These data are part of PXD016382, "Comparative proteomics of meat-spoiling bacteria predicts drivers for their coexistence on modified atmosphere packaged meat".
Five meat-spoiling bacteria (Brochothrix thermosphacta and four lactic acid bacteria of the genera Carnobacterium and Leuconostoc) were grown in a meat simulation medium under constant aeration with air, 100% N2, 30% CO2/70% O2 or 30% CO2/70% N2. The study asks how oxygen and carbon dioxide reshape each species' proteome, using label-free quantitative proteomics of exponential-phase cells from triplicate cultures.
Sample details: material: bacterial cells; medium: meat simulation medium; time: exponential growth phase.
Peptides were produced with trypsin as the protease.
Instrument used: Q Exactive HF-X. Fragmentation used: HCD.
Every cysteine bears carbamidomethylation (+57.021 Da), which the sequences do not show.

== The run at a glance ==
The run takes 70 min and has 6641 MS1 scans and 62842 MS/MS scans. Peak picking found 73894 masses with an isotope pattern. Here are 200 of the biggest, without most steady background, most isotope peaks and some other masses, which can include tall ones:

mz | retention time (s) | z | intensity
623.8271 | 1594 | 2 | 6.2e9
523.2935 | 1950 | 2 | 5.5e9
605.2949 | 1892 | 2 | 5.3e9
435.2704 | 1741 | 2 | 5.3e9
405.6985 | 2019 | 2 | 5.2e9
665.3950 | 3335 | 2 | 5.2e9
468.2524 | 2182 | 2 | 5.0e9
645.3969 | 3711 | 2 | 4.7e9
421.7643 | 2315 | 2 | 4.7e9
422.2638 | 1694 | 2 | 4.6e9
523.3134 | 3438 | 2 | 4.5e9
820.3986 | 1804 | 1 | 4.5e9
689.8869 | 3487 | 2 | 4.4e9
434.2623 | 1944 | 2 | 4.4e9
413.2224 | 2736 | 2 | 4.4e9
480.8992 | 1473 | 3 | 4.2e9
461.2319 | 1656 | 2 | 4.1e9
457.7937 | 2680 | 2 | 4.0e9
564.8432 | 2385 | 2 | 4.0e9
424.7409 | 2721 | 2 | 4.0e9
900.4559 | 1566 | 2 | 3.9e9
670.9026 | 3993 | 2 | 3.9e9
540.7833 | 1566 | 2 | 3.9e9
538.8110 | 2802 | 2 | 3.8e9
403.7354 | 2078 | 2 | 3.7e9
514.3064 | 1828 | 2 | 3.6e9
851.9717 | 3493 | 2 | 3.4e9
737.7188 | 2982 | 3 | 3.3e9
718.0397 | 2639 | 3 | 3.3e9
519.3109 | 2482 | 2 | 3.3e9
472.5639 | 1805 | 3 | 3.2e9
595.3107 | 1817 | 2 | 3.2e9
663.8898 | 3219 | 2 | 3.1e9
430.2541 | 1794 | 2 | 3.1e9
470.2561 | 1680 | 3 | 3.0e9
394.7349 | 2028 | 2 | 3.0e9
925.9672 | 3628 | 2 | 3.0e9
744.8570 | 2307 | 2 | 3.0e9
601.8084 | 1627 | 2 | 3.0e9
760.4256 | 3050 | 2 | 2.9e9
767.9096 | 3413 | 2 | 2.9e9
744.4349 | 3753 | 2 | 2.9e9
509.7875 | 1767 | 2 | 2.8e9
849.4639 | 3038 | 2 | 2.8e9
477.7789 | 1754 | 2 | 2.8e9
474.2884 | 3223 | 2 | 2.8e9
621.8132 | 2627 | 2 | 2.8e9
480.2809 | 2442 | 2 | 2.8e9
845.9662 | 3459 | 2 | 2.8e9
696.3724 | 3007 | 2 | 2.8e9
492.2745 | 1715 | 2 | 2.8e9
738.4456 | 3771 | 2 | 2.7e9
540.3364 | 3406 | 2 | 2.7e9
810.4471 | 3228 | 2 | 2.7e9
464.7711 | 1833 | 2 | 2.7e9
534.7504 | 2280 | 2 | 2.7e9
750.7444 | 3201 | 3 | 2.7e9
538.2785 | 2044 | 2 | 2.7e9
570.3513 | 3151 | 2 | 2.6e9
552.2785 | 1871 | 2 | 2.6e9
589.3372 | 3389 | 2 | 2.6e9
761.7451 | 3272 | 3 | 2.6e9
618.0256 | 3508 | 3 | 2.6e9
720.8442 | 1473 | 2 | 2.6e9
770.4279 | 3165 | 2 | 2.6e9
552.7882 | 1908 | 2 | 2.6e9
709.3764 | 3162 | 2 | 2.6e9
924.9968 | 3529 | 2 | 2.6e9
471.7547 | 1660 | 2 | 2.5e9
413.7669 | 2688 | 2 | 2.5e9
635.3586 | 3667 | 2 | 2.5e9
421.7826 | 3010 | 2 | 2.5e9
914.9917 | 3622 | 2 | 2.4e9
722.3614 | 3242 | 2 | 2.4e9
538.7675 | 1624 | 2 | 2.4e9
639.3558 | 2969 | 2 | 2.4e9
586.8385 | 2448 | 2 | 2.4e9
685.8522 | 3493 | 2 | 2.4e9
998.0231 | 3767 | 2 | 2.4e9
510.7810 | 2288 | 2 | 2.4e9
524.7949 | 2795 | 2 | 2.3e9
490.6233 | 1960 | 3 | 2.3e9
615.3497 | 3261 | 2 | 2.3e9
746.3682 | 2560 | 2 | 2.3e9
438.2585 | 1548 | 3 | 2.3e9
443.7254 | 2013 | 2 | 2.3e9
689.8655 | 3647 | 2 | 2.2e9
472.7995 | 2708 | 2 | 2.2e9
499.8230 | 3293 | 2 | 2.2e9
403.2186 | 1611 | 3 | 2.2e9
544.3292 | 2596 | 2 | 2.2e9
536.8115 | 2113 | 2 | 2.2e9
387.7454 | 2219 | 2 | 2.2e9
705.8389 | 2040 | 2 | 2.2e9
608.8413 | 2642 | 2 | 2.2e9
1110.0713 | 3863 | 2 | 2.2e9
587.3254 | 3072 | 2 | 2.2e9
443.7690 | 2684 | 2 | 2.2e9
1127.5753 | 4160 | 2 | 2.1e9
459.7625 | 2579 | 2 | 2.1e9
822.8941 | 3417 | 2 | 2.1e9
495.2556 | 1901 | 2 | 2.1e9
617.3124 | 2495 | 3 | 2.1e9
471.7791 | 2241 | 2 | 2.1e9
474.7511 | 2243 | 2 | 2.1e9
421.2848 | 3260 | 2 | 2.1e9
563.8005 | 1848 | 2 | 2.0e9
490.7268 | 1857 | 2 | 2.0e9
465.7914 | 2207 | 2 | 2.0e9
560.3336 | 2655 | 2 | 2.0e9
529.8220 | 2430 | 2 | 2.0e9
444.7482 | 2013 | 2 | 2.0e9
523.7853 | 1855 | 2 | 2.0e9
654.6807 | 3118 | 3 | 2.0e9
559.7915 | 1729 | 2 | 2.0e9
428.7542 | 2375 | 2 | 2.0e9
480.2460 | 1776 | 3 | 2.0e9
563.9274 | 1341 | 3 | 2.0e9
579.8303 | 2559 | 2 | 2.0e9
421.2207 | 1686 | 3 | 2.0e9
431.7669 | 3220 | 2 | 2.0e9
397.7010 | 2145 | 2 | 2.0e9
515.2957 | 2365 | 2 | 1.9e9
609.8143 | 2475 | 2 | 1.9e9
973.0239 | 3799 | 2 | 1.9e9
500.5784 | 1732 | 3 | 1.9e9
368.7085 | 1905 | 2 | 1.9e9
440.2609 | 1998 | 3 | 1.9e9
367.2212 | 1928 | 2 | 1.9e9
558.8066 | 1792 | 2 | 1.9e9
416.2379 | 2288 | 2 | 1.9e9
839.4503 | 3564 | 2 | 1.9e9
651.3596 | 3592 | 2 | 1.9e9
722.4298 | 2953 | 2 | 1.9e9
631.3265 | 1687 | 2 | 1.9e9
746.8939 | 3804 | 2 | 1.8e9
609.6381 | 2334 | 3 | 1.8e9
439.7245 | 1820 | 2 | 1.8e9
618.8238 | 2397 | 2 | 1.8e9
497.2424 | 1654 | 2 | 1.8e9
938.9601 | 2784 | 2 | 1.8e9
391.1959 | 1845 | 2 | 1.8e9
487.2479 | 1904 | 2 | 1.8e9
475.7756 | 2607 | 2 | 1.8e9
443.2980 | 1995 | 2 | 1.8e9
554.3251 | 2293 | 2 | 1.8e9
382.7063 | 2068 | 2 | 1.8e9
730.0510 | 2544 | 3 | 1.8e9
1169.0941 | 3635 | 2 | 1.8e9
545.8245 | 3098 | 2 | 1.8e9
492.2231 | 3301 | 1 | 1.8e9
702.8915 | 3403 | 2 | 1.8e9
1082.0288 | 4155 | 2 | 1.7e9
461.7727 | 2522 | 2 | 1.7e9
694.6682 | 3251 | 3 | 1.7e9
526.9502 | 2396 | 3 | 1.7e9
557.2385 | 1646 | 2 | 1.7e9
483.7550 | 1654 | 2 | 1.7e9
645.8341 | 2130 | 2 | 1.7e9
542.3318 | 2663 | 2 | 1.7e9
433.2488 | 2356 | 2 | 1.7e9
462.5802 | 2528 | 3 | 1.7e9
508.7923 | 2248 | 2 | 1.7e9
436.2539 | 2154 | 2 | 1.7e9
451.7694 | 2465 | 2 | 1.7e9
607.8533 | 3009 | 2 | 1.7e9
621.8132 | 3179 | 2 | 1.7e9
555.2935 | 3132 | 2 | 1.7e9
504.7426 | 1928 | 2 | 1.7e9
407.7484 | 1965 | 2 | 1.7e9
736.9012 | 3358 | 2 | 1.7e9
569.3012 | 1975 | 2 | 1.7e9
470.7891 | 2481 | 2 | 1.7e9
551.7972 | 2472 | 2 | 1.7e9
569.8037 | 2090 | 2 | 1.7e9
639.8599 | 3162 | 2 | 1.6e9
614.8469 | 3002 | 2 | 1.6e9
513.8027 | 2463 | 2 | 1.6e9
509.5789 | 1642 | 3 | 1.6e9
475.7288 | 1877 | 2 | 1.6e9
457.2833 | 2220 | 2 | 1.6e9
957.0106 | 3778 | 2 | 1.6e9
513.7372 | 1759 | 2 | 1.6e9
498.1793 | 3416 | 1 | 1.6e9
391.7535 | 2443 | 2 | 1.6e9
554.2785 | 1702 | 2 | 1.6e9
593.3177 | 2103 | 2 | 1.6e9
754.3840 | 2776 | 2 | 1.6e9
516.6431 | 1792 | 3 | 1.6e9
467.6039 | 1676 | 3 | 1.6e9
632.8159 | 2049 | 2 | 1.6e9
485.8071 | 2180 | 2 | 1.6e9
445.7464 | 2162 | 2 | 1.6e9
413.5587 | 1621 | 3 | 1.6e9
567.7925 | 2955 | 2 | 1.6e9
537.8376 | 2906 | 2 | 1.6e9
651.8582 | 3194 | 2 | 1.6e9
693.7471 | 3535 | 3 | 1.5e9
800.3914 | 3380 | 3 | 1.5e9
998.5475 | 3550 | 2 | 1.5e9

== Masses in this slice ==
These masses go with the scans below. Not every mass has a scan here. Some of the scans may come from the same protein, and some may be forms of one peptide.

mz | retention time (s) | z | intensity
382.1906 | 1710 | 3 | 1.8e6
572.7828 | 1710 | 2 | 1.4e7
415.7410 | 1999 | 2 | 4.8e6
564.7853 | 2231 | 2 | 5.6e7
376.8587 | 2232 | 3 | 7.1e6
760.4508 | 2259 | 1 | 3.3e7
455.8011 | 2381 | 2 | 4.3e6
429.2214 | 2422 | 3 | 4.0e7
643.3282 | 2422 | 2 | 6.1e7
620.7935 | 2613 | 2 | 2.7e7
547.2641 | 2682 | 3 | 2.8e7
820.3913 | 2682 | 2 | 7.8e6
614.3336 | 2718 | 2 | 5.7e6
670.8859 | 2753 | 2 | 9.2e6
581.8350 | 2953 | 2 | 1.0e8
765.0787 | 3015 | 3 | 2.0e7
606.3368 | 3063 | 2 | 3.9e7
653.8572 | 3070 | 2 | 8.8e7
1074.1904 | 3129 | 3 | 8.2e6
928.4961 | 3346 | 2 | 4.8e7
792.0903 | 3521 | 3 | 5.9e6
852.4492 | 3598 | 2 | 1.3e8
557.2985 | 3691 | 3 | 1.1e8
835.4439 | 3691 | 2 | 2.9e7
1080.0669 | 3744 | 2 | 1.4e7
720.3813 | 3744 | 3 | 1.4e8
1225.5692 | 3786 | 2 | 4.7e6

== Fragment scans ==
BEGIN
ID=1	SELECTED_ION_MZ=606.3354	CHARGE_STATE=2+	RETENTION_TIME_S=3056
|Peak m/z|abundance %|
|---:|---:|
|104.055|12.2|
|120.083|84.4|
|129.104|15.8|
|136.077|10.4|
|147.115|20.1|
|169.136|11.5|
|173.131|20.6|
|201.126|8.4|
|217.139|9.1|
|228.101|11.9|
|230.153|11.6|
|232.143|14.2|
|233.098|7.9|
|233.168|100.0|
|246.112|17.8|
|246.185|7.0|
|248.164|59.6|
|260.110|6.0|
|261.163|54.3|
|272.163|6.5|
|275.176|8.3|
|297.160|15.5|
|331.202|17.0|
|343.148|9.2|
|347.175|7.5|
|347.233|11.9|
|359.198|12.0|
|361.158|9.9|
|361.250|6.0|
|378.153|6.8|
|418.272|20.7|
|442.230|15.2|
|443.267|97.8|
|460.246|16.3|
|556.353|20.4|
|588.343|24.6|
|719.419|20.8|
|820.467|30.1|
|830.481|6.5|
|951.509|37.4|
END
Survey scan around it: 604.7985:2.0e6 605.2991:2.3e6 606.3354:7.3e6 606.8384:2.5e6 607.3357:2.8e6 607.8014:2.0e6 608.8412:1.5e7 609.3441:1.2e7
Annotated peaks:
- 104.055: imm. M
- 120.083: imm. F
- 129.104: y1-H2O
- 136.077: imm. Y
- 147.115: y1
- 233.098: int(MT)
- 233.168: a2
- 261.163: b2
- 275.176: y2
- 297.160: int(PAQ)
- 443.267: y4
- 556.353: y5
- 719.419: y6
- 820.467: y7
- 951.509: y8
Candidates:
#1 FLMTYLPAQK (99%)
Protein: tRNA-specific 2-thiouridylase MnmA (mnmA, A0AAW9K9J1)

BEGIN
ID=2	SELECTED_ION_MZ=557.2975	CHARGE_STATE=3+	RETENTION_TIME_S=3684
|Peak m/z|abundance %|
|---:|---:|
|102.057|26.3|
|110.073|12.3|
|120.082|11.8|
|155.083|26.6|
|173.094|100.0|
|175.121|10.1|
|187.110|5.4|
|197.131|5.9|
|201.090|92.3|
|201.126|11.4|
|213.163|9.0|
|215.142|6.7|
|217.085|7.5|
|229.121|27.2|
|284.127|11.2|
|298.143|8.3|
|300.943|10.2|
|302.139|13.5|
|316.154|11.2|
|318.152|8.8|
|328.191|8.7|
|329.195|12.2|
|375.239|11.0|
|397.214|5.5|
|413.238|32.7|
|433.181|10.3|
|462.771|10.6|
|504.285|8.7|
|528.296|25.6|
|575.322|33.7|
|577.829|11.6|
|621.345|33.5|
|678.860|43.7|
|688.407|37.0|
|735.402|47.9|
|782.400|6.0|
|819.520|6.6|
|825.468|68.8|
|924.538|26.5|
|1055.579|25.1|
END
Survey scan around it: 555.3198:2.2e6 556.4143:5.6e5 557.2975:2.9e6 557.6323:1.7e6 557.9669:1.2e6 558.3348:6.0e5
Annotated peaks:
- 102.057: imm. E
- 110.073: imm. H
- 173.094: a2
- 175.121: y1
- 187.110: int(SV)
- 201.090: b2
- 201.126: int(SL)
- 217.085: int(ES)
- 229.121: int(LD)
- 284.127: int(DSV-H2O)
- 298.143: int(LDS-H2O)
- 302.139: int(DSV)
- 316.154: int(LDS)
- 318.152: int(SVM)
- 375.239: y3
- 413.238: y7 2+
- 433.181: int(DSVM)
- 462.771: y8 2+
- 504.285: y4
- 528.296: y9 2+
- 575.322: y5
- 577.829: y10 2+
- 621.345: y11 2+
- 678.860: y12 2+
- 688.407: y6
- 735.402: y13 2+
- 825.468: y7
- 924.538: y8
- 1055.579: y9
Candidates:
#1 AELDSVMVHLAESLR (99%)
Protein: Methionine--tRNA ligase (metG, A0AAW9JS14)

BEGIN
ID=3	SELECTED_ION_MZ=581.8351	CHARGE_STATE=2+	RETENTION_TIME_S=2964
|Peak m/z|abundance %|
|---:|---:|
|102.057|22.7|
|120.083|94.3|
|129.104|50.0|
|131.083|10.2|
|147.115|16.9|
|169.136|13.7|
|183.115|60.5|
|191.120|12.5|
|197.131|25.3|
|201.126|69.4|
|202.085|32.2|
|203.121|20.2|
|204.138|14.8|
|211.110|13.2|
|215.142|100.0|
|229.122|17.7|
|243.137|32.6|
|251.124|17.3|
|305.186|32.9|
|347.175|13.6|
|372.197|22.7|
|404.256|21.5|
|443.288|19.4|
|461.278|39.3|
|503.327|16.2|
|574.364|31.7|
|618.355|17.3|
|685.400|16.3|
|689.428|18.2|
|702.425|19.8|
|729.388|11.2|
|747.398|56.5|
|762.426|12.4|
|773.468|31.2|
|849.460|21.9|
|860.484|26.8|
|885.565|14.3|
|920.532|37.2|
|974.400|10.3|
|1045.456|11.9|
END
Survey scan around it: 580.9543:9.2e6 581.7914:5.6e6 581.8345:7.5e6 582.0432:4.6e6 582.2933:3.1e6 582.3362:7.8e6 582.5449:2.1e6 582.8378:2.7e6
Annotated peaks:
- 102.057: a1
- 120.083: imm. F
- 129.104: y1-H2O
- 147.115: y1
- 183.115: int(VT-H2O)
- 201.126: int(VT)
- 204.138: y2
- 215.142: a2
- 243.137: b2
- 305.186: y3
- 347.175: int(FAQ)
- 372.197: b3-H2O
- 404.256: y4
- 461.278: y5
- 574.364: y6
- 685.400: y7-NH3
- 702.425: y7
- 773.468: y8
- 920.532: y9
Candidates:
#1 EIFAQLGVTGK (99%)
Protein: Methionine--tRNA ligase (metG, A0AAW9JS14)

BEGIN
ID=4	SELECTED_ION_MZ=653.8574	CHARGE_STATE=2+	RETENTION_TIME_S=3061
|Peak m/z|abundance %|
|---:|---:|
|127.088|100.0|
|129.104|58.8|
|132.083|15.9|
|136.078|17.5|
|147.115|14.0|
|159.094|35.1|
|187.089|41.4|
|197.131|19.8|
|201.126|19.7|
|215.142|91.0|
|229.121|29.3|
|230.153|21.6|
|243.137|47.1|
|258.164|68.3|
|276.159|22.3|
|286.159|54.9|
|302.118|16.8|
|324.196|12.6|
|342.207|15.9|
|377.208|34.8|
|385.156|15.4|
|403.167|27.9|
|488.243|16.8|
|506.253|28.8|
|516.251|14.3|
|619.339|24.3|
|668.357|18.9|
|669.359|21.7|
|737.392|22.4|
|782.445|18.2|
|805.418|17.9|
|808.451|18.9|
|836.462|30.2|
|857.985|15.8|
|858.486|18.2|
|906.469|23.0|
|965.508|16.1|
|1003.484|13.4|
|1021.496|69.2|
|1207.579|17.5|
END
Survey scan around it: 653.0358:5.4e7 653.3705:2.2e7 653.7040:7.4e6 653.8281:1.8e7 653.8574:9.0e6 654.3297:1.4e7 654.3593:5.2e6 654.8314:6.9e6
Annotated peaks:
- 129.104: y1-H2O
- 136.078: imm. Y
- 147.115: y1
- 201.126: a2
- 229.121: b2
- 324.196: b3-H2O
- 342.207: b3
- 737.392: y6
- 836.462: y7
- 965.508: y8
Candidates:
#1 LDLEVEANYIK (90%)
Protein: Methionine--tRNA ligase (metG, A0AAW9JS14)
Likely co-fragmented peptide: VWDTWIETKE (2+), giving y2 276.159, b2 286.159, y3 377.208, y4 506.253, y5 619.339, y6 805.418, y7 906.469, y8 1021.496, y9 1207.579

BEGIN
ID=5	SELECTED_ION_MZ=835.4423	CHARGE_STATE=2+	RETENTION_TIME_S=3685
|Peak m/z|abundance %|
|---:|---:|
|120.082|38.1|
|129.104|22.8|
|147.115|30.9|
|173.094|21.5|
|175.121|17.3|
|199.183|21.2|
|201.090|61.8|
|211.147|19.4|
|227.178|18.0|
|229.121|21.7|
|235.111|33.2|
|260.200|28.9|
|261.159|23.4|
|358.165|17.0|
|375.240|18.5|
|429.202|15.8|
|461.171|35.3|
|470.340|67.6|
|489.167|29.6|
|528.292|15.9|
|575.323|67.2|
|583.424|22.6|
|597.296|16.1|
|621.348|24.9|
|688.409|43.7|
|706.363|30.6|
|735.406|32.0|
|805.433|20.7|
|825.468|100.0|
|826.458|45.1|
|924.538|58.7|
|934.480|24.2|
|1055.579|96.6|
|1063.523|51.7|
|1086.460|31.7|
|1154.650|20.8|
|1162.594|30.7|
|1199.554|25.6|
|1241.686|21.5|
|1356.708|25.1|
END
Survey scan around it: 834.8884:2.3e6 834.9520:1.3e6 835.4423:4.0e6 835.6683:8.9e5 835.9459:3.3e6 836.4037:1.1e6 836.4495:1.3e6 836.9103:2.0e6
Same neutral mass as scan 2, at another charge and at about the same time. Shared peaks include scan 2's y5, y6, y7, y8, y9, y9 2+, y11 2+ and y13 2+.
Annotated peaks:
- 173.094: a2
- 175.121: y1
- 201.090: b2
- 229.121: int(LD)
- 358.165: int(ELD)
- 375.240: y3
- 429.202: b4
- 528.292: y9 2+
- 575.323: y5
- 597.296: b6-H2O
- 621.348: y11 2+
- 688.409: y6
- 735.406: y13 2+
- 825.468: y7
- 924.538: y8
- 1055.579: y9
- 1154.650: y10
- 1241.686: y11
- 1356.708: y12
Candidates:
#1 AELDSVMVHLAESLR (99%)
Protein: Methionine--tRNA ligase (metG, A0AAW9JS14)
Likely co-fragmented peptide: EDNFVEEVMSQVNK (2+), giving y1 147.115, y2 261.159, y6 706.363, y7 805.433, y8 934.480, y9 1063.523, y10 1162.594

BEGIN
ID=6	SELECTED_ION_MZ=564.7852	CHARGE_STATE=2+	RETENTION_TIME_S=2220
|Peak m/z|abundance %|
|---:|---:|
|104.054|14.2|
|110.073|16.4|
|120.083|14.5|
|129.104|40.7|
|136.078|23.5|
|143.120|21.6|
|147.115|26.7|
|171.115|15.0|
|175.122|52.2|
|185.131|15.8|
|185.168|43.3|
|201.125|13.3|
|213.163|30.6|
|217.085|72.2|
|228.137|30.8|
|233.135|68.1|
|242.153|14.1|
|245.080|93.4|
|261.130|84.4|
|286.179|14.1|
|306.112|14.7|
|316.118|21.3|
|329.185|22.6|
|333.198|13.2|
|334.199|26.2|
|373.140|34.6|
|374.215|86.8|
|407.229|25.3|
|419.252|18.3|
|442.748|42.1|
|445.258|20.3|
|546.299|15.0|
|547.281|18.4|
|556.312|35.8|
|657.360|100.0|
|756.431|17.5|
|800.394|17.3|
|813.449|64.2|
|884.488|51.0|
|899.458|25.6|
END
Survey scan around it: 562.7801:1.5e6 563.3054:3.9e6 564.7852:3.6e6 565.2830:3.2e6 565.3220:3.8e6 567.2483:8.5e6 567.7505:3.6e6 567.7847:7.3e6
Annotated peaks:
- 104.054: imm. M
- 110.073: imm. H
- 175.122: y1
- 201.125: int(VT)
- 217.085: a2
- 228.137: int(AGV)
- 245.080: b2
- 316.118: b3
- 329.185: y5 2+
- 373.140: b4
- 407.229: y7 2+
- 419.252: y3
- 442.748: y8 2+
- 556.312: y4
- 657.360: y5
- 756.431: y6
- 813.449: y7
- 884.488: y8
Candidates:
#1 DEAGVTHMLR (99%)
Protein: tRNA-specific 2-thiouridylase MnmA (mnmA, A0AAW9K9J1)

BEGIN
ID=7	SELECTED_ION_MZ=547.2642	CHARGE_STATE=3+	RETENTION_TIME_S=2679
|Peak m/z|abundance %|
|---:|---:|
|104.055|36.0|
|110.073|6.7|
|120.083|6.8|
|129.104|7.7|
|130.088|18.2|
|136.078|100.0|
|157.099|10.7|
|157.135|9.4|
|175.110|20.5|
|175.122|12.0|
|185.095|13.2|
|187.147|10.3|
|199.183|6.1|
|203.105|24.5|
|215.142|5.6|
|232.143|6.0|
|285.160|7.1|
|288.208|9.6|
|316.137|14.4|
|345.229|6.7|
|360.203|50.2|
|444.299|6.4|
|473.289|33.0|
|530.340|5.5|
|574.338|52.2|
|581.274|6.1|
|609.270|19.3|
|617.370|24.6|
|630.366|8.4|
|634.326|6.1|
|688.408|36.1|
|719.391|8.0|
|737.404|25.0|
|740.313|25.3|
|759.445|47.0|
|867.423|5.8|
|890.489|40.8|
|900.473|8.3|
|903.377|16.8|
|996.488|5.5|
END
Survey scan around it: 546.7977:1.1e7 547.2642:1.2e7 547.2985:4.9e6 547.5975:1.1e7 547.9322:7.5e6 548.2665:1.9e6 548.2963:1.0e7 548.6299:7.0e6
Annotated peaks:
- 104.055: imm. M
- 110.073: imm. H
- 136.078: imm. Y
- 175.122: y1
- 187.147: int(TI-CO)
- 215.142: int(TI)
- 360.203: y3
- 473.289: y4
- 574.338: y5
- 581.274: a6
- 609.270: b6
- 719.391: y6-H2O
- 737.404: y6
- 740.313: b7
- 900.473: y7
- 903.377: b8
Candidates:
#1 GEHDGLMYYTIGQR (99%)
Protein: tRNA-specific 2-thiouridylase MnmA (mnmA, A0AAW9K9J1)
Likely co-fragmented peptide: TTMAASLELR (2+), giving b2 203.105, y2 288.208, y4 530.340, y5 617.370, y6 688.408, y7 759.445, y8 890.489

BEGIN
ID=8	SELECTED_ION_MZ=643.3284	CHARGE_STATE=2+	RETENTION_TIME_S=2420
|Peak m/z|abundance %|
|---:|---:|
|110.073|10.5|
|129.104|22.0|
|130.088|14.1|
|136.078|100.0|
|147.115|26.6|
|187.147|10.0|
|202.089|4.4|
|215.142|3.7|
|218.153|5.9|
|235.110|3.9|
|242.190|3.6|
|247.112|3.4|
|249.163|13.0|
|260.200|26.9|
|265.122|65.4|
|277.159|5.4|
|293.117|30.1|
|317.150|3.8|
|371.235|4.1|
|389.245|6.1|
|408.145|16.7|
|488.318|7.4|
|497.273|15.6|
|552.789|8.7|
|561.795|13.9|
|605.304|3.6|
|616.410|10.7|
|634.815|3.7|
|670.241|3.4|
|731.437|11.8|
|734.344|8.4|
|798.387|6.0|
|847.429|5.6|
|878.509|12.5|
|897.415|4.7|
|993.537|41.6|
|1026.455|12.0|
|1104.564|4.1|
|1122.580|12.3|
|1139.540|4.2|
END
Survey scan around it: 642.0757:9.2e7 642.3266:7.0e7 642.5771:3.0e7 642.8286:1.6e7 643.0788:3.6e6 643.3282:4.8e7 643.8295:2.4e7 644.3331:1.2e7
Annotated peaks:
- 129.104: y1-H2O
- 130.088: y1-NH3
- 136.078: imm. Y
- 147.115: y1
- 242.190: y2-H2O
- 260.200: y2
- 265.122: a2
- 293.117: b2
- 371.235: y3-H2O
- 389.245: y3
- 408.145: b3
- 488.318: y4
- 497.273: y8 2+
- 552.789: y9-H2O 2+
- 561.795: y9 2+
- 616.410: y5
- 634.815: prec-NH3 2+
- 670.241: b5
- 731.437: y6
- 878.509: y7
- 897.415: b7
- 993.537: y8
- 1026.455: b8
- 1104.564: y9-H2O
- 1122.580: y9
- 1139.540: b9
Candidates:
#1 YEDFDKVELK (99%)
Protein: Methionine--tRNA ligase (metG, A0AAW9JS14)

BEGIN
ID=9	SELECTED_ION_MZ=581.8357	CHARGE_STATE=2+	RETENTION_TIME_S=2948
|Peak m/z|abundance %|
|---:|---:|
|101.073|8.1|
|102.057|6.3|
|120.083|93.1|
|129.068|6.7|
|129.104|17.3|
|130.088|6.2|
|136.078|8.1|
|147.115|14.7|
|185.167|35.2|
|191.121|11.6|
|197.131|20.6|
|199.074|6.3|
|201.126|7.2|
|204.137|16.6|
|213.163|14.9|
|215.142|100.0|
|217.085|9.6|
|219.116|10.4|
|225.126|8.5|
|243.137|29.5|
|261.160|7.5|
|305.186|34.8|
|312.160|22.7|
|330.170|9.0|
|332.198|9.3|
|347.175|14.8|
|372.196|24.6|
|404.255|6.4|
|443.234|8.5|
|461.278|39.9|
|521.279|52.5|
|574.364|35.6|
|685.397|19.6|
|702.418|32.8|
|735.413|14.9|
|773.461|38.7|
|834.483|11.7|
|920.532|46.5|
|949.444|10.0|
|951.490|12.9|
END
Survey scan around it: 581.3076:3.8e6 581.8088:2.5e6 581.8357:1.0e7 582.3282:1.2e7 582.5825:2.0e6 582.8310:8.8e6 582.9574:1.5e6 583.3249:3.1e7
The same precursor as scan 3 and at about the same time. The peaks in common include scan 3's y2, y3, y4, y5, y6, y7, y8 and y9.
Annotated peaks:
- 101.073: imm. Q
- 102.057: a1
- 120.083: imm. F
- 129.104: y1-H2O
- 130.088: y1-NH3
- 147.115: y1
- 191.121: int(FA-CO)
- 201.126: int(VT)
- 204.137: y2
- 215.142: a2
- 219.116: int(FA)
- 225.126: b2-H2O
- 243.137: b2
- 305.186: y3
- 347.175: int(FAQ)
- 372.196: b3-H2O
- 404.255: y4
- 443.234: b4-H2O
- 461.278: y5
- 574.364: y6
- 685.397: y7-NH3
- 702.418: y7
- 773.461: y8
- 920.532: y9
Candidates:
#1 EIFAQLGVTGK (99%)
Protein: Methionine--tRNA ligase (metG, A0AAW9JS14)

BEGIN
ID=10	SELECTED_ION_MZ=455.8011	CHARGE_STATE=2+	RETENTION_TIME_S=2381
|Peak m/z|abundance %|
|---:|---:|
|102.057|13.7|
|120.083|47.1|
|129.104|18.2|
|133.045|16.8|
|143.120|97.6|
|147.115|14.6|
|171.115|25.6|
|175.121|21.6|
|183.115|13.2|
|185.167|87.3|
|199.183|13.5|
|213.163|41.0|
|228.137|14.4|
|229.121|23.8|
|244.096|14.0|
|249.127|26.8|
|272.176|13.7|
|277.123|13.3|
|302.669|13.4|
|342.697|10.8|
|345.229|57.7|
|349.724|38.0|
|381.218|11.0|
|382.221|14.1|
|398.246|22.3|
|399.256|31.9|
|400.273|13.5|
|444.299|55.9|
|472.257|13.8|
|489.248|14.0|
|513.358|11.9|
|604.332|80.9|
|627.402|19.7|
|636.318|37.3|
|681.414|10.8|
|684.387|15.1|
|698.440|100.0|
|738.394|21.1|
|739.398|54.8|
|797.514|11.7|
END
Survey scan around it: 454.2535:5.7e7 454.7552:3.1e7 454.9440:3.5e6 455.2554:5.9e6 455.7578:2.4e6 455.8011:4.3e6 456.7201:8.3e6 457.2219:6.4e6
Annotated peaks:
- 175.121: y1
- 185.167: a2
- 213.163: b2
- 272.176: y2
- 349.724: y6 2+
- 381.218: b4-NH3
- 398.246: b4
- 399.256: y7 2+
- 400.273: y3
- 513.358: y4
- 627.402: y5
- 681.414: y6-NH3
- 698.440: y6
- 797.514: y7
Candidates:
#1 IVANLKPR (99%)
Protein: Methionine--tRNA ligase (metG, A0AAW9JS14)

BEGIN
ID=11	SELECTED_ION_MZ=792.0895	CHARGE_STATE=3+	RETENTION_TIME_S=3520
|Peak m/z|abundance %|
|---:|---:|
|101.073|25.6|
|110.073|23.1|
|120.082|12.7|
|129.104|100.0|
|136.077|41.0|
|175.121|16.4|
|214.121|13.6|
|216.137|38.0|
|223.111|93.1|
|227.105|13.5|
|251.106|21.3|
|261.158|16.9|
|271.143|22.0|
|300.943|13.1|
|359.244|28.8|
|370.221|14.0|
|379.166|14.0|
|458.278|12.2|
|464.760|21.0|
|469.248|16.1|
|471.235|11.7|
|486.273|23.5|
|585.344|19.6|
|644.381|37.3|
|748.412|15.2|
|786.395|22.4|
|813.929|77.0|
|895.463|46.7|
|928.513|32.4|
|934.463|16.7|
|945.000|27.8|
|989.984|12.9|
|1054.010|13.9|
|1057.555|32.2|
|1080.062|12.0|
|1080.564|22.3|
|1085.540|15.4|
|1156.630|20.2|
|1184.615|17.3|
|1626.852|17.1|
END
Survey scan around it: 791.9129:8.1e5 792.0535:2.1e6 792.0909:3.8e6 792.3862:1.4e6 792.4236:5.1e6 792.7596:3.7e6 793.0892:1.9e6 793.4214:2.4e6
Annotated peaks:
- 110.073: imm. H
- 120.082: imm. F
- 136.077: imm. Y
- 175.121: y1
- 214.121: int(NV)
- 216.137: b2
- 227.105: int(PE)
- 271.143: int(GNV)
- 359.244: y3
- 458.278: a5
- 464.760: y8 2+
- 469.248: b5-NH3
- 471.235: int(PEML)
- 486.273: b5
- 585.344: b6
- 644.381: y6
- 748.412: b7
- 813.929: y14 2+
- 895.463: y15 2+
- 928.513: y8
- 945.000: y16 2+
- 1057.555: y9
- 1080.062: y19 2+
- 1080.564: y19 2+ isotope
- 1156.630: y10
- 1626.852: y14
Candidates:
#1 SKGNVVYPEMLVEHFGLDALR (99%)
Protein: Methionine--tRNA ligase (metG, A0AAW9JS14)

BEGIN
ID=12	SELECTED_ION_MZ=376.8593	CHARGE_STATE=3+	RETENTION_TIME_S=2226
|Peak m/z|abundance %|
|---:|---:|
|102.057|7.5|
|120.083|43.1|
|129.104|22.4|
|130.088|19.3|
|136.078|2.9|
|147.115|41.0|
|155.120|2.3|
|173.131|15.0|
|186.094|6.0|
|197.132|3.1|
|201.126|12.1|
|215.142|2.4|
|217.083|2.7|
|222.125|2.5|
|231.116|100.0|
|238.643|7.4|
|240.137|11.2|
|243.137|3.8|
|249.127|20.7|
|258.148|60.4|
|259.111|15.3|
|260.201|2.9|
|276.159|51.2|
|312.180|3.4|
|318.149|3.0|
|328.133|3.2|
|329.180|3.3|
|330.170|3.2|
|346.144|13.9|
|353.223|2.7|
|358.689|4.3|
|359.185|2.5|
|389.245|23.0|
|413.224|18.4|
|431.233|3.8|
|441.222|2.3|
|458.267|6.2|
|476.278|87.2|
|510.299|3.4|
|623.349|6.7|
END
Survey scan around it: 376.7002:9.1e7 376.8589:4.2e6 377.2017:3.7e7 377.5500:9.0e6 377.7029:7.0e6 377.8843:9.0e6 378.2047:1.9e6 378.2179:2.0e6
Annotated peaks:
- 217.083: a2
- 329.180: y5 2+
Candidates:
#1 DEAGVTHMLR (60%)
#2 something unlisted (40%)
Protein: tRNA-specific 2-thiouridylase MnmA (mnmA, A0AAW9K9J1), if the peptide is right

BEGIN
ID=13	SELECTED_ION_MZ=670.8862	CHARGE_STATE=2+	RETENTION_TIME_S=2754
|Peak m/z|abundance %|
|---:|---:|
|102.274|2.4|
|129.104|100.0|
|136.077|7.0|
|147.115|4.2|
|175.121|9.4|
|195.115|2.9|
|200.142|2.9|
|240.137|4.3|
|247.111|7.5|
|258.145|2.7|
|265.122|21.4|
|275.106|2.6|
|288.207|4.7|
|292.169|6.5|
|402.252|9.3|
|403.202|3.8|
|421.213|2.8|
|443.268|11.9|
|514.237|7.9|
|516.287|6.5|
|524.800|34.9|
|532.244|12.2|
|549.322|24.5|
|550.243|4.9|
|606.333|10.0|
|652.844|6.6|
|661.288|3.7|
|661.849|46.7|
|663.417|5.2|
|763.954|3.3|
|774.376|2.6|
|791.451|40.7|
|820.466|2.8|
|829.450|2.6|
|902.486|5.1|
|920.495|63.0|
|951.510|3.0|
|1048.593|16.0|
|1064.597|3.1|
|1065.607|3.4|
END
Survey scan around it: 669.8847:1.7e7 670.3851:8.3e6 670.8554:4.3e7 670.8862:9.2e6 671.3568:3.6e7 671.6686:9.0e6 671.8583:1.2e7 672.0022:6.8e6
Annotated peaks:
- 129.104: y1-H2O
- 136.077: imm. Y
- 147.115: y1
- 258.145: y2-NH3
- 443.268: y4
- 606.333: y10 2+
- 820.466: y7
- 951.510: y8
- 1064.597: y9
- 1065.607: y9 isotope
Candidates:
#1 KFLMTYLPAQK isolated at M+1 (90%)
Protein: tRNA-specific 2-thiouridylase MnmA (mnmA, A0AAW9K9J1)

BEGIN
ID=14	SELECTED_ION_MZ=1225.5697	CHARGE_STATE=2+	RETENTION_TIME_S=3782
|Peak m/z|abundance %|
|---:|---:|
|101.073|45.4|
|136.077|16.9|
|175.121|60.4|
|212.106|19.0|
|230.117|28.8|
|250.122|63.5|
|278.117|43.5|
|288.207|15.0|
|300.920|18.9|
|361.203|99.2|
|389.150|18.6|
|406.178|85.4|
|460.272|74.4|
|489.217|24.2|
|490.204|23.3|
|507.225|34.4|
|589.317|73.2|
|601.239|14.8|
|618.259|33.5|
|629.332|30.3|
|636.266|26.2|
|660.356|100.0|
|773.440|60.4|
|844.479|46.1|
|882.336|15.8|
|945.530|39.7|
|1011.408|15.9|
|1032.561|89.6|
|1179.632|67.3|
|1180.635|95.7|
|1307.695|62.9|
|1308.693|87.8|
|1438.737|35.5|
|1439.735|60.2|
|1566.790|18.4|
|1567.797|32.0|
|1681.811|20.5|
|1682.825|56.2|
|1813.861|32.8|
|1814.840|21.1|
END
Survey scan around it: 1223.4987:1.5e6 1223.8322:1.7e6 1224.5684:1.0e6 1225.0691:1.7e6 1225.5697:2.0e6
Annotated peaks:
- 101.073: imm. Q
- 136.077: imm. Y
- 175.121: y1
- 212.106: int(QT-H2O)
- 230.117: int(QT)
- 250.122: a2
- 278.117: b2
- 361.203: y2
- 389.150: b3-NH3
- 406.178: b3
- 460.272: y3
- 489.217: b4-H2O
- 490.204: b4-NH3
- 507.225: b4
- 589.317: y4
- 618.259: b5-H2O
- 636.266: b5
- 660.356: y5
- 773.440: y6
- 844.479: y7
- 882.336: b7
- 945.530: y8
- 1032.561: y9
- 1179.632: y10
- 1180.635: y10 isotope
- 1307.695: y11
- 1308.693: y11 isotope
- 1438.737: y12
- 1439.735: y12 isotope
- 1566.790: y13
- 1567.797: y13 isotope
- 1681.811: y14
- 1682.825: y14 isotope
Candidates:
#1 NYQTEMDQMQFSTALAEVWR isolated at M+2 (95%)
Protein: Methionine--tRNA ligase (metG, A0AAW9JS14)

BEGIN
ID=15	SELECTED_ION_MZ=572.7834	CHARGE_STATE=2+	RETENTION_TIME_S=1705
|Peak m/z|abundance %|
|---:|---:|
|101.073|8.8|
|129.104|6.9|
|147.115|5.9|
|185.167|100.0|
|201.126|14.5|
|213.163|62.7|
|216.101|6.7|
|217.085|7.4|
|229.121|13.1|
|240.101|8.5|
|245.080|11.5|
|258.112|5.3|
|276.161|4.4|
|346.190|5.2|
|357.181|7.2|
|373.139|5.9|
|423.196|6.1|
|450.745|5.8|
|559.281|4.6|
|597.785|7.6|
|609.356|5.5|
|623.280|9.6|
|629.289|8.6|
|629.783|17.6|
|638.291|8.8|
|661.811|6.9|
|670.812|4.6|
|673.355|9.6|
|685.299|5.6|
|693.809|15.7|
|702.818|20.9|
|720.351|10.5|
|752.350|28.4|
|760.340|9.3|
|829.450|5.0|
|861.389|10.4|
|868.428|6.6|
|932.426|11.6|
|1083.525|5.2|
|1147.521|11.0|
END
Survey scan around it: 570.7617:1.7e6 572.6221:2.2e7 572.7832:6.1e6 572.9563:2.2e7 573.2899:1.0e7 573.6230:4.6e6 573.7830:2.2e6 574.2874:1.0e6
Compared with scan 6, the neutral mass is about 16.00 Da heavier. Shared peaks include scan 6's b2 and b4. Moved by the same mass, divided by the ion's charge: scan 6's y5 to 673.355, y7 to 829.450, y8 2+ to 450.745.
Annotated peaks:
- 217.085: a2
- 245.080: b2
- 373.139: b4
- 450.745: y8 2+
- 609.356: y5-CH4SO
- 673.355: y5
- 829.450: y7
Candidates:
#1 DEAGVTHM[+15.9949]LR (90%)
Protein: tRNA-specific 2-thiouridylase MnmA (mnmA, A0AAW9K9J1)
Likely co-fragmented peptide: VLVEQSQATHAEM[+15.9949]EK (3+), giving y1 147.115, b2 213.163, y2 276.161, y3 423.196, y5 623.280, y6 760.340, y7 861.389, y8 932.426, y10 1147.521

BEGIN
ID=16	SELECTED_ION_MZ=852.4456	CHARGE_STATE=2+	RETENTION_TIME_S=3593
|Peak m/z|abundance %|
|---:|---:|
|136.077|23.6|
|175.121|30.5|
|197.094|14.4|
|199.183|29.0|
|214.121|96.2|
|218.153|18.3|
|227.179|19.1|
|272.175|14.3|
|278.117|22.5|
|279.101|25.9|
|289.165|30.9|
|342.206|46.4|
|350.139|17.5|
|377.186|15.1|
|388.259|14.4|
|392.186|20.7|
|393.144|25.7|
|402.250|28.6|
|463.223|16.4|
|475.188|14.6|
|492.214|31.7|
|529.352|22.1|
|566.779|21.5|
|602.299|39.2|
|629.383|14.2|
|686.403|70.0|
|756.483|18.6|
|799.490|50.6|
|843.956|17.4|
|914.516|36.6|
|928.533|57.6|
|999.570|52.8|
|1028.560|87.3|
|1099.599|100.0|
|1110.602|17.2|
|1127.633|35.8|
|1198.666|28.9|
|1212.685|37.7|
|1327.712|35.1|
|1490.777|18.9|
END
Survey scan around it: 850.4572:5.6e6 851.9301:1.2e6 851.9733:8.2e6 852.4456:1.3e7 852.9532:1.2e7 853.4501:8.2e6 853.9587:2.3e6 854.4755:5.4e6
Annotated peaks:
- 136.077: imm. Y
- 175.121: y1
- 197.094: b2-NH3
- 214.121: b2
- 278.117: int(NY)
- 279.101: int(YD)
- 289.165: y2
- 377.186: b3
- 392.186: int(YDL)
- 393.144: int(NYD)
- 402.250: y3
- 463.223: int(YDLA)
- 475.188: b4-NH3
- 492.214: b4
- 629.383: y5
- 686.403: y6
- 799.490: y7
- 914.516: y8
- 1028.560: y9
- 1099.599: y10
- 1212.685: y11
- 1327.712: y12
- 1490.777: y13
Candidates:
#1 VNYDLANDLGNLLNR (90%)
Protein: Methionine--tRNA ligase (metG, A0AAW9JS14)
Likely co-fragmented peptide: LLDYAQAGDNIGALLR (2+), giving b2 227.179, b3 342.206, y5 529.352, y7 756.483, y9 928.533, y10 999.570, y11 1127.633, y12 1198.666

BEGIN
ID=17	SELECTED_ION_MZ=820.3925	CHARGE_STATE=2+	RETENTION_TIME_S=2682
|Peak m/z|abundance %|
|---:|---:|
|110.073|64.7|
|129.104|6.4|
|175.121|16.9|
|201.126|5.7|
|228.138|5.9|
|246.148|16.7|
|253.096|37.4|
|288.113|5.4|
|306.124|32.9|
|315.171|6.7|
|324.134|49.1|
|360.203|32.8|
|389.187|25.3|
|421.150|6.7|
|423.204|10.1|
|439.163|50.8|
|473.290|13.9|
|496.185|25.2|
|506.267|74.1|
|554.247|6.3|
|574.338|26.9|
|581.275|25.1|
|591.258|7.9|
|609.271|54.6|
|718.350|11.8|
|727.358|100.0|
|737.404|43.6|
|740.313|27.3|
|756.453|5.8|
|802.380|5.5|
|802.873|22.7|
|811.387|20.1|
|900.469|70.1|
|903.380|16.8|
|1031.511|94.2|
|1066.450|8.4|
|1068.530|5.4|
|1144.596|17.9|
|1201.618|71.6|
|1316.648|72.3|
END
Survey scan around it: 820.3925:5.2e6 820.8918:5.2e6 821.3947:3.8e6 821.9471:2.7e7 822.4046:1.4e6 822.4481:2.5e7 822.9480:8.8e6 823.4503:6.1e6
Same neutral mass as scan 7, at another charge and at about the same time. The peaks in common include that scan's b7, b8, y1, y3, y4, y5, y6 and y7.
Annotated peaks:
- 110.073: imm. H
- 175.121: y1
- 253.096: int(HD)
- 306.124: b3-H2O
- 324.134: b3
- 360.203: y3
- 421.150: b4-H2O
- 423.204: int(HDGL)
- 439.163: b4
- 473.290: y4
- 496.185: b5
- 574.338: y5
- 581.275: a6
- 591.258: b6-H2O
- 609.271: b6
- 718.350: y12-H2O 2+
- 727.358: y12 2+
- 737.404: y6
- 740.313: b7
- 811.387: prec-H2O 2+
- 900.469: y7
- 903.380: b8
- 1031.511: y8
- 1066.450: b9
- 1144.596: y9
- 1201.618: y10
- 1316.648: y11
Candidates:
#1 GEHDGLMYYTIGQR (99%)
Protein: tRNA-specific 2-thiouridylase MnmA (mnmA, A0AAW9K9J1)

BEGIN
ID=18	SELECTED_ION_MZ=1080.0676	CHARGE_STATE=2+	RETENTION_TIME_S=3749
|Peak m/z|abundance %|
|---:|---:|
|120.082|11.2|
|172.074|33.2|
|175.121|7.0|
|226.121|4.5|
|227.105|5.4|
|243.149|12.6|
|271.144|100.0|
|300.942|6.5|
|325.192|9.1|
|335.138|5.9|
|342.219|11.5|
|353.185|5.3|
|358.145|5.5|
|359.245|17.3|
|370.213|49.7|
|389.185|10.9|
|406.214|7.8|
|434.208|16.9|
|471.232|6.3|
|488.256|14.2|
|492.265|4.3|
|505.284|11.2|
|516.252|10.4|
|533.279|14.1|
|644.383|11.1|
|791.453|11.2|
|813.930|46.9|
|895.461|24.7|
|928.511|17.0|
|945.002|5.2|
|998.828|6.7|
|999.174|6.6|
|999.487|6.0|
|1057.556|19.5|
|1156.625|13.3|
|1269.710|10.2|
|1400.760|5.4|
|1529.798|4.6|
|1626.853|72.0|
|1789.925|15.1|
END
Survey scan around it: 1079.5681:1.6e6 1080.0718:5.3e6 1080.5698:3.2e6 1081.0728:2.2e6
Compared with scan 11, this peptide measures about 215.13 Da lighter. Shared peaks include scan 11's y6, y8, y9, y10, y14, y14 2+, y15 2+ and y16 2+. Moved by the same mass: scan 11's b5 to 271.144 (b3 here), b6 to 370.213 (b4 here), b7 to 533.279 (b5 here).
Annotated peaks:
- 120.082: imm. F
- 172.074: b2
- 175.121: y1
- 227.105: int(PE)
- 243.149: a3
- 271.144: b3
- 342.219: y3-NH3
- 353.185: b4-NH3
- 358.145: int(PEM)
- 359.245: y3
- 370.213: b4
- 471.232: int(PEML)
- 505.284: a5
- 516.252: b5-NH3
- 533.279: b5
- 644.383: y6
- 791.453: y7
- 813.930: y14 2+
- 895.461: y15 2+
- 928.511: y8
- 945.002: y16 2+
- 1057.556: y9
- 1156.625: y10
- 1269.710: y11
- 1400.760: y12
- 1529.798: y13
- 1626.853: y14
- 1789.925: y15
Candidates:
#1 GNVVYPEMLVEHFGLDALR (98%)
Protein: Methionine--tRNA ligase (metG, A0AAW9JS14)

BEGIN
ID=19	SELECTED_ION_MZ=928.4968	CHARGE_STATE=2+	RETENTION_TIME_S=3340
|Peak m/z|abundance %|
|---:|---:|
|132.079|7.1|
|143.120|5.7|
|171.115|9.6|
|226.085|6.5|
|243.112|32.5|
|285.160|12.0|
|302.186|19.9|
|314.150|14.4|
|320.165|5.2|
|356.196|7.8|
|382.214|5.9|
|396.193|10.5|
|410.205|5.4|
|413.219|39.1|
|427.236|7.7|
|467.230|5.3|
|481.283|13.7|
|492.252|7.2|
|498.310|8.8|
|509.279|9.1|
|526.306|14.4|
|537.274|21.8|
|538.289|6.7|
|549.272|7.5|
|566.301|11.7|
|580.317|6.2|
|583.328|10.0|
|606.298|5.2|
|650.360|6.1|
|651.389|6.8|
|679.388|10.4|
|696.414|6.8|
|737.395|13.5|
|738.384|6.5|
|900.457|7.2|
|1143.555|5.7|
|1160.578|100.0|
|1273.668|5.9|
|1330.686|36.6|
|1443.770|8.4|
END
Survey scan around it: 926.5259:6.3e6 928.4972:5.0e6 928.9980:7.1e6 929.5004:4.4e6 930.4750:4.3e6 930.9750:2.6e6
Annotated peaks:
- 143.120: a2
- 171.115: b2
- 243.112: int(NQ)
- 285.160: b3
- 314.150: int(ANQ)
- 356.196: int(NQI)
- 396.193: b4-NH3
- 413.219: b4
- 427.236: int(ANQI)
- 498.310: a5
- 509.279: b5-NH3
- 526.306: b5
- 537.274: y4
- 566.301: b6-NH3
- 583.328: b6
- 650.360: y5
- 679.388: b7-NH3
- 696.414: b7
- 737.395: y6
- 900.457: y7
- 1143.555: y9-NH3
- 1160.578: y9
- 1273.668: y10
- 1330.686: y11
- 1443.770: y12
Candidates:
#1 VANQIGIPYYSINFEK (99%)
Protein: tRNA-specific 2-thiouridylase MnmA (mnmA, A0AAW9K9J1)

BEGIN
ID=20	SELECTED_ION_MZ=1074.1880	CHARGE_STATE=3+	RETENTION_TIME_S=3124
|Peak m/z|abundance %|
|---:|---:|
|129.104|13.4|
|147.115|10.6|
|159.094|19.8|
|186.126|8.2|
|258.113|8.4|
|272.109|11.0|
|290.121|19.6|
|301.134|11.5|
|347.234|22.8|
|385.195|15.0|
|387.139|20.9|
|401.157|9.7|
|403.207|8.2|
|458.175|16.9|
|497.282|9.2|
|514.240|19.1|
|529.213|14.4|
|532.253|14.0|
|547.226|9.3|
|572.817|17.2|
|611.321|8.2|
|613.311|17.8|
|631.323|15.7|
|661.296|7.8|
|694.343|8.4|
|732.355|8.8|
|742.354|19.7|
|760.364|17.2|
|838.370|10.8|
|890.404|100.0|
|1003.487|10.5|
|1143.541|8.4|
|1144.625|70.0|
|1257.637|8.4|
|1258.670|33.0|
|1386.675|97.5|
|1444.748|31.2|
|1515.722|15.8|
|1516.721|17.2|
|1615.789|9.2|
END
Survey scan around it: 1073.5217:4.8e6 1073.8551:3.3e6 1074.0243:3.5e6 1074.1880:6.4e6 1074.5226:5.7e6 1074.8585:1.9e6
Annotated peaks:
- 129.104: y1-H2O
- 147.115: y1
- 159.094: imm. W
- 258.113: b2
- 290.121: int(M[+15.9949]AA)
- 347.234: y3
- 387.139: b3-H2O
- 458.175: b4-H2O
- 529.213: b5-H2O
- 547.226: b5
- 572.817: y10 2+
- 838.370: b16 2+
- 1144.625: y10
- 1258.670: y11
- 1444.748: y12
Candidates:
#1 EQM[+15.9949]AAGKPETTEEEAGVWNPEETELVSLK isolated at M+2 (90%)
Protein: Methionine--tRNA ligase (metG, A0AAW9JS14)

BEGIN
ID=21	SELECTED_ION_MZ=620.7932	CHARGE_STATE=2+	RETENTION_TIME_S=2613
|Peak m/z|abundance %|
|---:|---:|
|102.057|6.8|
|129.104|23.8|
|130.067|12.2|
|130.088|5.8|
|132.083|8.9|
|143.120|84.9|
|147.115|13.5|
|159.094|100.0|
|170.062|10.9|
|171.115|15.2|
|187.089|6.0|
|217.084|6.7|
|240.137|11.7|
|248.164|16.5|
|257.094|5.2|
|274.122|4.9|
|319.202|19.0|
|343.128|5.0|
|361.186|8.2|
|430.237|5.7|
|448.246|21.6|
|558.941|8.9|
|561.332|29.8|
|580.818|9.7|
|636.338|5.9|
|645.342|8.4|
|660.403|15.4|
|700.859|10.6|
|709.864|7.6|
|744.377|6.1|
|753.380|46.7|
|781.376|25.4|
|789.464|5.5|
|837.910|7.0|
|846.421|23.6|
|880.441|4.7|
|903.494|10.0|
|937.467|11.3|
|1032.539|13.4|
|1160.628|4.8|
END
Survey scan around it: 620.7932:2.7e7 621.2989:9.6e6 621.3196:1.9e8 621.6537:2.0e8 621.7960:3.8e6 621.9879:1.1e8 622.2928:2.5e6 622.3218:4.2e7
Annotated peaks:
- 343.128: b4-H2O
- 361.186: y3
- 781.376: y6
- 880.441: y7
- 937.467: y8
Candidates:
#1 DSTGVCFIGER (90%)
Protein: tRNA-specific 2-thiouridylase MnmA (mnmA, A0AAW9K9J1)

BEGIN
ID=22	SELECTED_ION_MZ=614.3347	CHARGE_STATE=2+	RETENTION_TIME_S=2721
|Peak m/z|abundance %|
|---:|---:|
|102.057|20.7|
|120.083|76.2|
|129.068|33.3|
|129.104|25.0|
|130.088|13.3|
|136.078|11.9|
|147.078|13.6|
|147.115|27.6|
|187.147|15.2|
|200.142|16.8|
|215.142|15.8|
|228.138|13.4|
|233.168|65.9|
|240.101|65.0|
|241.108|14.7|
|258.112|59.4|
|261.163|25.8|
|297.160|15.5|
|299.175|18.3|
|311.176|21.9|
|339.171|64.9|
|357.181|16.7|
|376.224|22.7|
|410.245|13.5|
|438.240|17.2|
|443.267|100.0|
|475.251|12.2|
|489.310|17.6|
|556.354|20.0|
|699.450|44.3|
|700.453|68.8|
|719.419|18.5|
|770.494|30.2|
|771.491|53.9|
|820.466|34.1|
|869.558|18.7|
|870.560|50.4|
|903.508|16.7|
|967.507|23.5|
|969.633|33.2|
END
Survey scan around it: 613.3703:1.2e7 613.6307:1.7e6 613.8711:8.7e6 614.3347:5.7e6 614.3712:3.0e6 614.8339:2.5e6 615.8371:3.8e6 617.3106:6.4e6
Against scan 1, the neutral mass is about 16.00 Da heavier. The peaks in common include scan 1's b2, y1, y4, y5, y6 and y7. Moved by the same mass: scan 1's y8 to 967.507.
Annotated peaks:
- 120.083: imm. F
- 129.104: y1-H2O
- 130.088: y1-NH3
- 136.078: imm. Y
- 147.115: y1
- 233.168: a2
- 261.163: b2
- 297.160: int(PAQ)
- 410.245: int(LPAQ)
- 443.267: y4
- 475.251: y8-H2O 2+
- 556.354: y5
- 719.419: y6
- 820.466: y7
- 903.508: y8-CH4SO
- 967.507: y8
Candidates:
#1 FLM[+15.9949]TYLPAQK (99%)
Protein: tRNA-specific 2-thiouridylase MnmA (mnmA, A0AAW9K9J1)

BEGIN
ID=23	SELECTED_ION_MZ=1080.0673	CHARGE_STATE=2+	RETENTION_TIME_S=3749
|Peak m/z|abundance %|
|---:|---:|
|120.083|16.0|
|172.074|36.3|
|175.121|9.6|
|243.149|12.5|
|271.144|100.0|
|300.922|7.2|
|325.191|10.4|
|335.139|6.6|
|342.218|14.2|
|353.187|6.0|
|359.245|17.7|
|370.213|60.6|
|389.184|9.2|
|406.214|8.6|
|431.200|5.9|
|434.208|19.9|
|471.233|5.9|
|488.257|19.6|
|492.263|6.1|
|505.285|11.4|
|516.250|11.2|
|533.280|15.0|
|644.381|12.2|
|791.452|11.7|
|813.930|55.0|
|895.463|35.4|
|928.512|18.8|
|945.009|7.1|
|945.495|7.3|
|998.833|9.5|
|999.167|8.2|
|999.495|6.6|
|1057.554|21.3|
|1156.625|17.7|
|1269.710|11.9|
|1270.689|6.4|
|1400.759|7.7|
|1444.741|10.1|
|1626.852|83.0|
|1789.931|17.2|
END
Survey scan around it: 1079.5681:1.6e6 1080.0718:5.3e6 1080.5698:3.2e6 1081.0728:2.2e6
The same precursor as scan 18 and at about the same time. Recurring here: scan 18's y9, y10, y11, y12, y14, y14 2+, y15 and y15 2+.
Annotated peaks:
- 120.083: imm. F
- 172.074: b2
- 175.121: y1
- 243.149: a3
- 271.144: b3
- 342.218: y3-NH3
- 353.187: b4-NH3
- 359.245: y3
- 370.213: b4
- 471.233: int(PEML)
- 505.285: a5
- 516.250: b5-NH3
- 533.280: b5
- 644.381: y6
- 791.452: y7
- 813.930: y14 2+
- 895.463: y15 2+
- 928.512: y8
- 1057.554: y9
- 1156.625: y10
- 1269.710: y11
- 1400.759: y12
- 1626.852: y14
- 1789.931: y15
Candidates:
#1 GNVVYPEMLVEHFGLDALR (98%)
Protein: Methionine--tRNA ligase (metG, A0AAW9JS14)

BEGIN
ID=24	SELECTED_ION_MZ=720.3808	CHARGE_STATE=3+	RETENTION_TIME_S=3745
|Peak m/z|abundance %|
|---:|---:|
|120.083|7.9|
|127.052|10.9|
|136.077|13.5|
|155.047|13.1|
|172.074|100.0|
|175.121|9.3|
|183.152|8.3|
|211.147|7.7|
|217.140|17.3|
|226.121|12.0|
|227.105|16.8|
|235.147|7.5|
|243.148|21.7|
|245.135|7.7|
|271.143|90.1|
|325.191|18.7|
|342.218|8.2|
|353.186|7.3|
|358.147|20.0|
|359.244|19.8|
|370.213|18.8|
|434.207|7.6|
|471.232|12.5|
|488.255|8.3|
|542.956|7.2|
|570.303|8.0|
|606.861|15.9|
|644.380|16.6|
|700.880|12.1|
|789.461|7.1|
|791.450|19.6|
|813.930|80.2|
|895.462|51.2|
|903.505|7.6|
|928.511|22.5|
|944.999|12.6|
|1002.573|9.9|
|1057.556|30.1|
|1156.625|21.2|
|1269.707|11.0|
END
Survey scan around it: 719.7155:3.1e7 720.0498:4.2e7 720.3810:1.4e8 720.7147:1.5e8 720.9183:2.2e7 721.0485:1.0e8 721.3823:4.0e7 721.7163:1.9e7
The same neutral mass as scan 18, in a different charge state and at about the same time. The peaks in common include scan 18's y7, y8, y9, y10, y11, y14 2+, y15 2+ and y16 2+.
Annotated peaks:
- 120.083: imm. F
- 136.077: imm. Y
- 155.047: b2-NH3
- 172.074: b2
- 175.121: y1
- 217.140: int(ML-CO)
- 227.105: int(PE)
- 243.148: a3
- 245.135: int(ML)
- 271.143: b3
- 342.218: y3-NH3
- 353.186: b4-NH3
- 358.147: int(PEM)
- 359.244: y3
- 370.213: b4
- 471.232: int(PEML)
- 570.303: y10-NH3 2+
- 644.380: y6
- 700.880: y12 2+
- 791.450: y7
- 813.930: y14 2+
- 895.462: y15 2+
- 928.511: y8
- 944.999: y16 2+
- 1057.556: y9
- 1156.625: y10
- 1269.707: y11
Candidates:
#1 GNVVYPEMLVEHFGLDALR (99%)
Protein: Methionine--tRNA ligase (metG, A0AAW9JS14)

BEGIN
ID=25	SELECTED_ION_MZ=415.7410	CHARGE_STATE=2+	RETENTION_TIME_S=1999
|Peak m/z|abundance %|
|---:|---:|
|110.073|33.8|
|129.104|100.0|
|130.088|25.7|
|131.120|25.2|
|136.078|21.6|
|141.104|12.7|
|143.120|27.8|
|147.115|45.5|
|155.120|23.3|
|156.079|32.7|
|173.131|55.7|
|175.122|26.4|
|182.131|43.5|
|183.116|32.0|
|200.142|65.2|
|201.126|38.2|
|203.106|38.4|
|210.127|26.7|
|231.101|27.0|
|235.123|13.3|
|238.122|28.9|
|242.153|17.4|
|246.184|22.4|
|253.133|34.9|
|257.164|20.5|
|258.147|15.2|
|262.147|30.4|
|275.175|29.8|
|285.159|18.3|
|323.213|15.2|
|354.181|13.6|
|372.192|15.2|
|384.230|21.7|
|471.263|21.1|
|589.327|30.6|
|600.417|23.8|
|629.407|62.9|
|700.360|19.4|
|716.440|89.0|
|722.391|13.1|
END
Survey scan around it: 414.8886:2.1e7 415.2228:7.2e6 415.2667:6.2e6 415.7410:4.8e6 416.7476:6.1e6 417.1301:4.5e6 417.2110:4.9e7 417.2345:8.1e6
Annotated peaks:
- 130.088: y1-NH3
- 143.120: a2
- 147.115: y1
- 242.153: b3
- 246.184: y2
- 589.327: y5
Candidates:
#1 AVADEVVK (35%)
#2 something unlisted (65%)
Protein: Methionine--tRNA ligase (metG, A0AAW9JS14), if the peptide is right

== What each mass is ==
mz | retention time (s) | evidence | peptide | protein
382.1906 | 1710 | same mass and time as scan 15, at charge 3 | DEAGVTHM[+15.9949]LR | mnmA
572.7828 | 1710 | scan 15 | DEAGVTHM[+15.9949]LR | mnmA
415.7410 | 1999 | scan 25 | AVADEVVK (only a guess) | metG, if the peptide is right
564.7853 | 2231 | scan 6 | DEAGVTHMLR | mnmA
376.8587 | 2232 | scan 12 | DEAGVTHMLR (uncertain) | mnmA, if the peptide is right
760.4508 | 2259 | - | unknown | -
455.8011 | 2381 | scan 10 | IVANLKPR | metG
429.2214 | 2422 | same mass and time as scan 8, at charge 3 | YEDFDKVELK | metG
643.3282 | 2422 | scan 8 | YEDFDKVELK | metG
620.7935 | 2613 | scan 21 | DSTGVCFIGER | mnmA
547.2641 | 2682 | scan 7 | GEHDGLMYYTIGQR | mnmA
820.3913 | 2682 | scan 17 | GEHDGLMYYTIGQR | mnmA
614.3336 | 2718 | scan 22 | FLM[+15.9949]TYLPAQK | mnmA
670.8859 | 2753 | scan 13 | KFLMTYLPAQK isolated at M+1 | mnmA
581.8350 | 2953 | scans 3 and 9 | EIFAQLGVTGK | metG
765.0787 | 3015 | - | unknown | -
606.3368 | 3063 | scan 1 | FLMTYLPAQK | mnmA
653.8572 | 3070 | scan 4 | LDLEVEANYIK | metG
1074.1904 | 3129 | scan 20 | EQM[+15.9949]AAGKPETTEEEAGVWNPEETELVSLK isolated at M+2 | metG
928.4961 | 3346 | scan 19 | VANQIGIPYYSINFEK | mnmA
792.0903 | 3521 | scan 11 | SKGNVVYPEMLVEHFGLDALR | metG
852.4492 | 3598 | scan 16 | VNYDLANDLGNLLNR | metG
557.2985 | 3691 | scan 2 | AELDSVMVHLAESLR | metG
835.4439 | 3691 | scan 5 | AELDSVMVHLAESLR | metG
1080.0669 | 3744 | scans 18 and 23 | GNVVYPEMLVEHFGLDALR | metG
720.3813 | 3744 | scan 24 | GNVVYPEMLVEHFGLDALR | metG
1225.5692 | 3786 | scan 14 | NYQTEMDQMQFSTALAEVWR isolated at M+2 | metG

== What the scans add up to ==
- Scans 1, 6, 7, 13, 15, 17, 19, 21 and 22: 6 peptides of tRNA-specific 2-thiouridylase MnmA (mnmA, A0AAW9K9J1). These scans cover residues 67-82, 140-149, 200-210, 214-224 and 236-249 of its 379 residues. Scan 12 may belong here too.
- Scans 2, 3, 4, 5, 8, 9, 10, 11, 14, 16, 18, 20, 23 and 24: 10 peptides of Methionine--tRNA ligase (metG, A0AAW9JS14). These scans cover residues 313-333, 357-371, 408-427, 452-466, 482-492, 522-561, 567-576 and 628-635 of its 671 residues. Scan 25 may belong here too.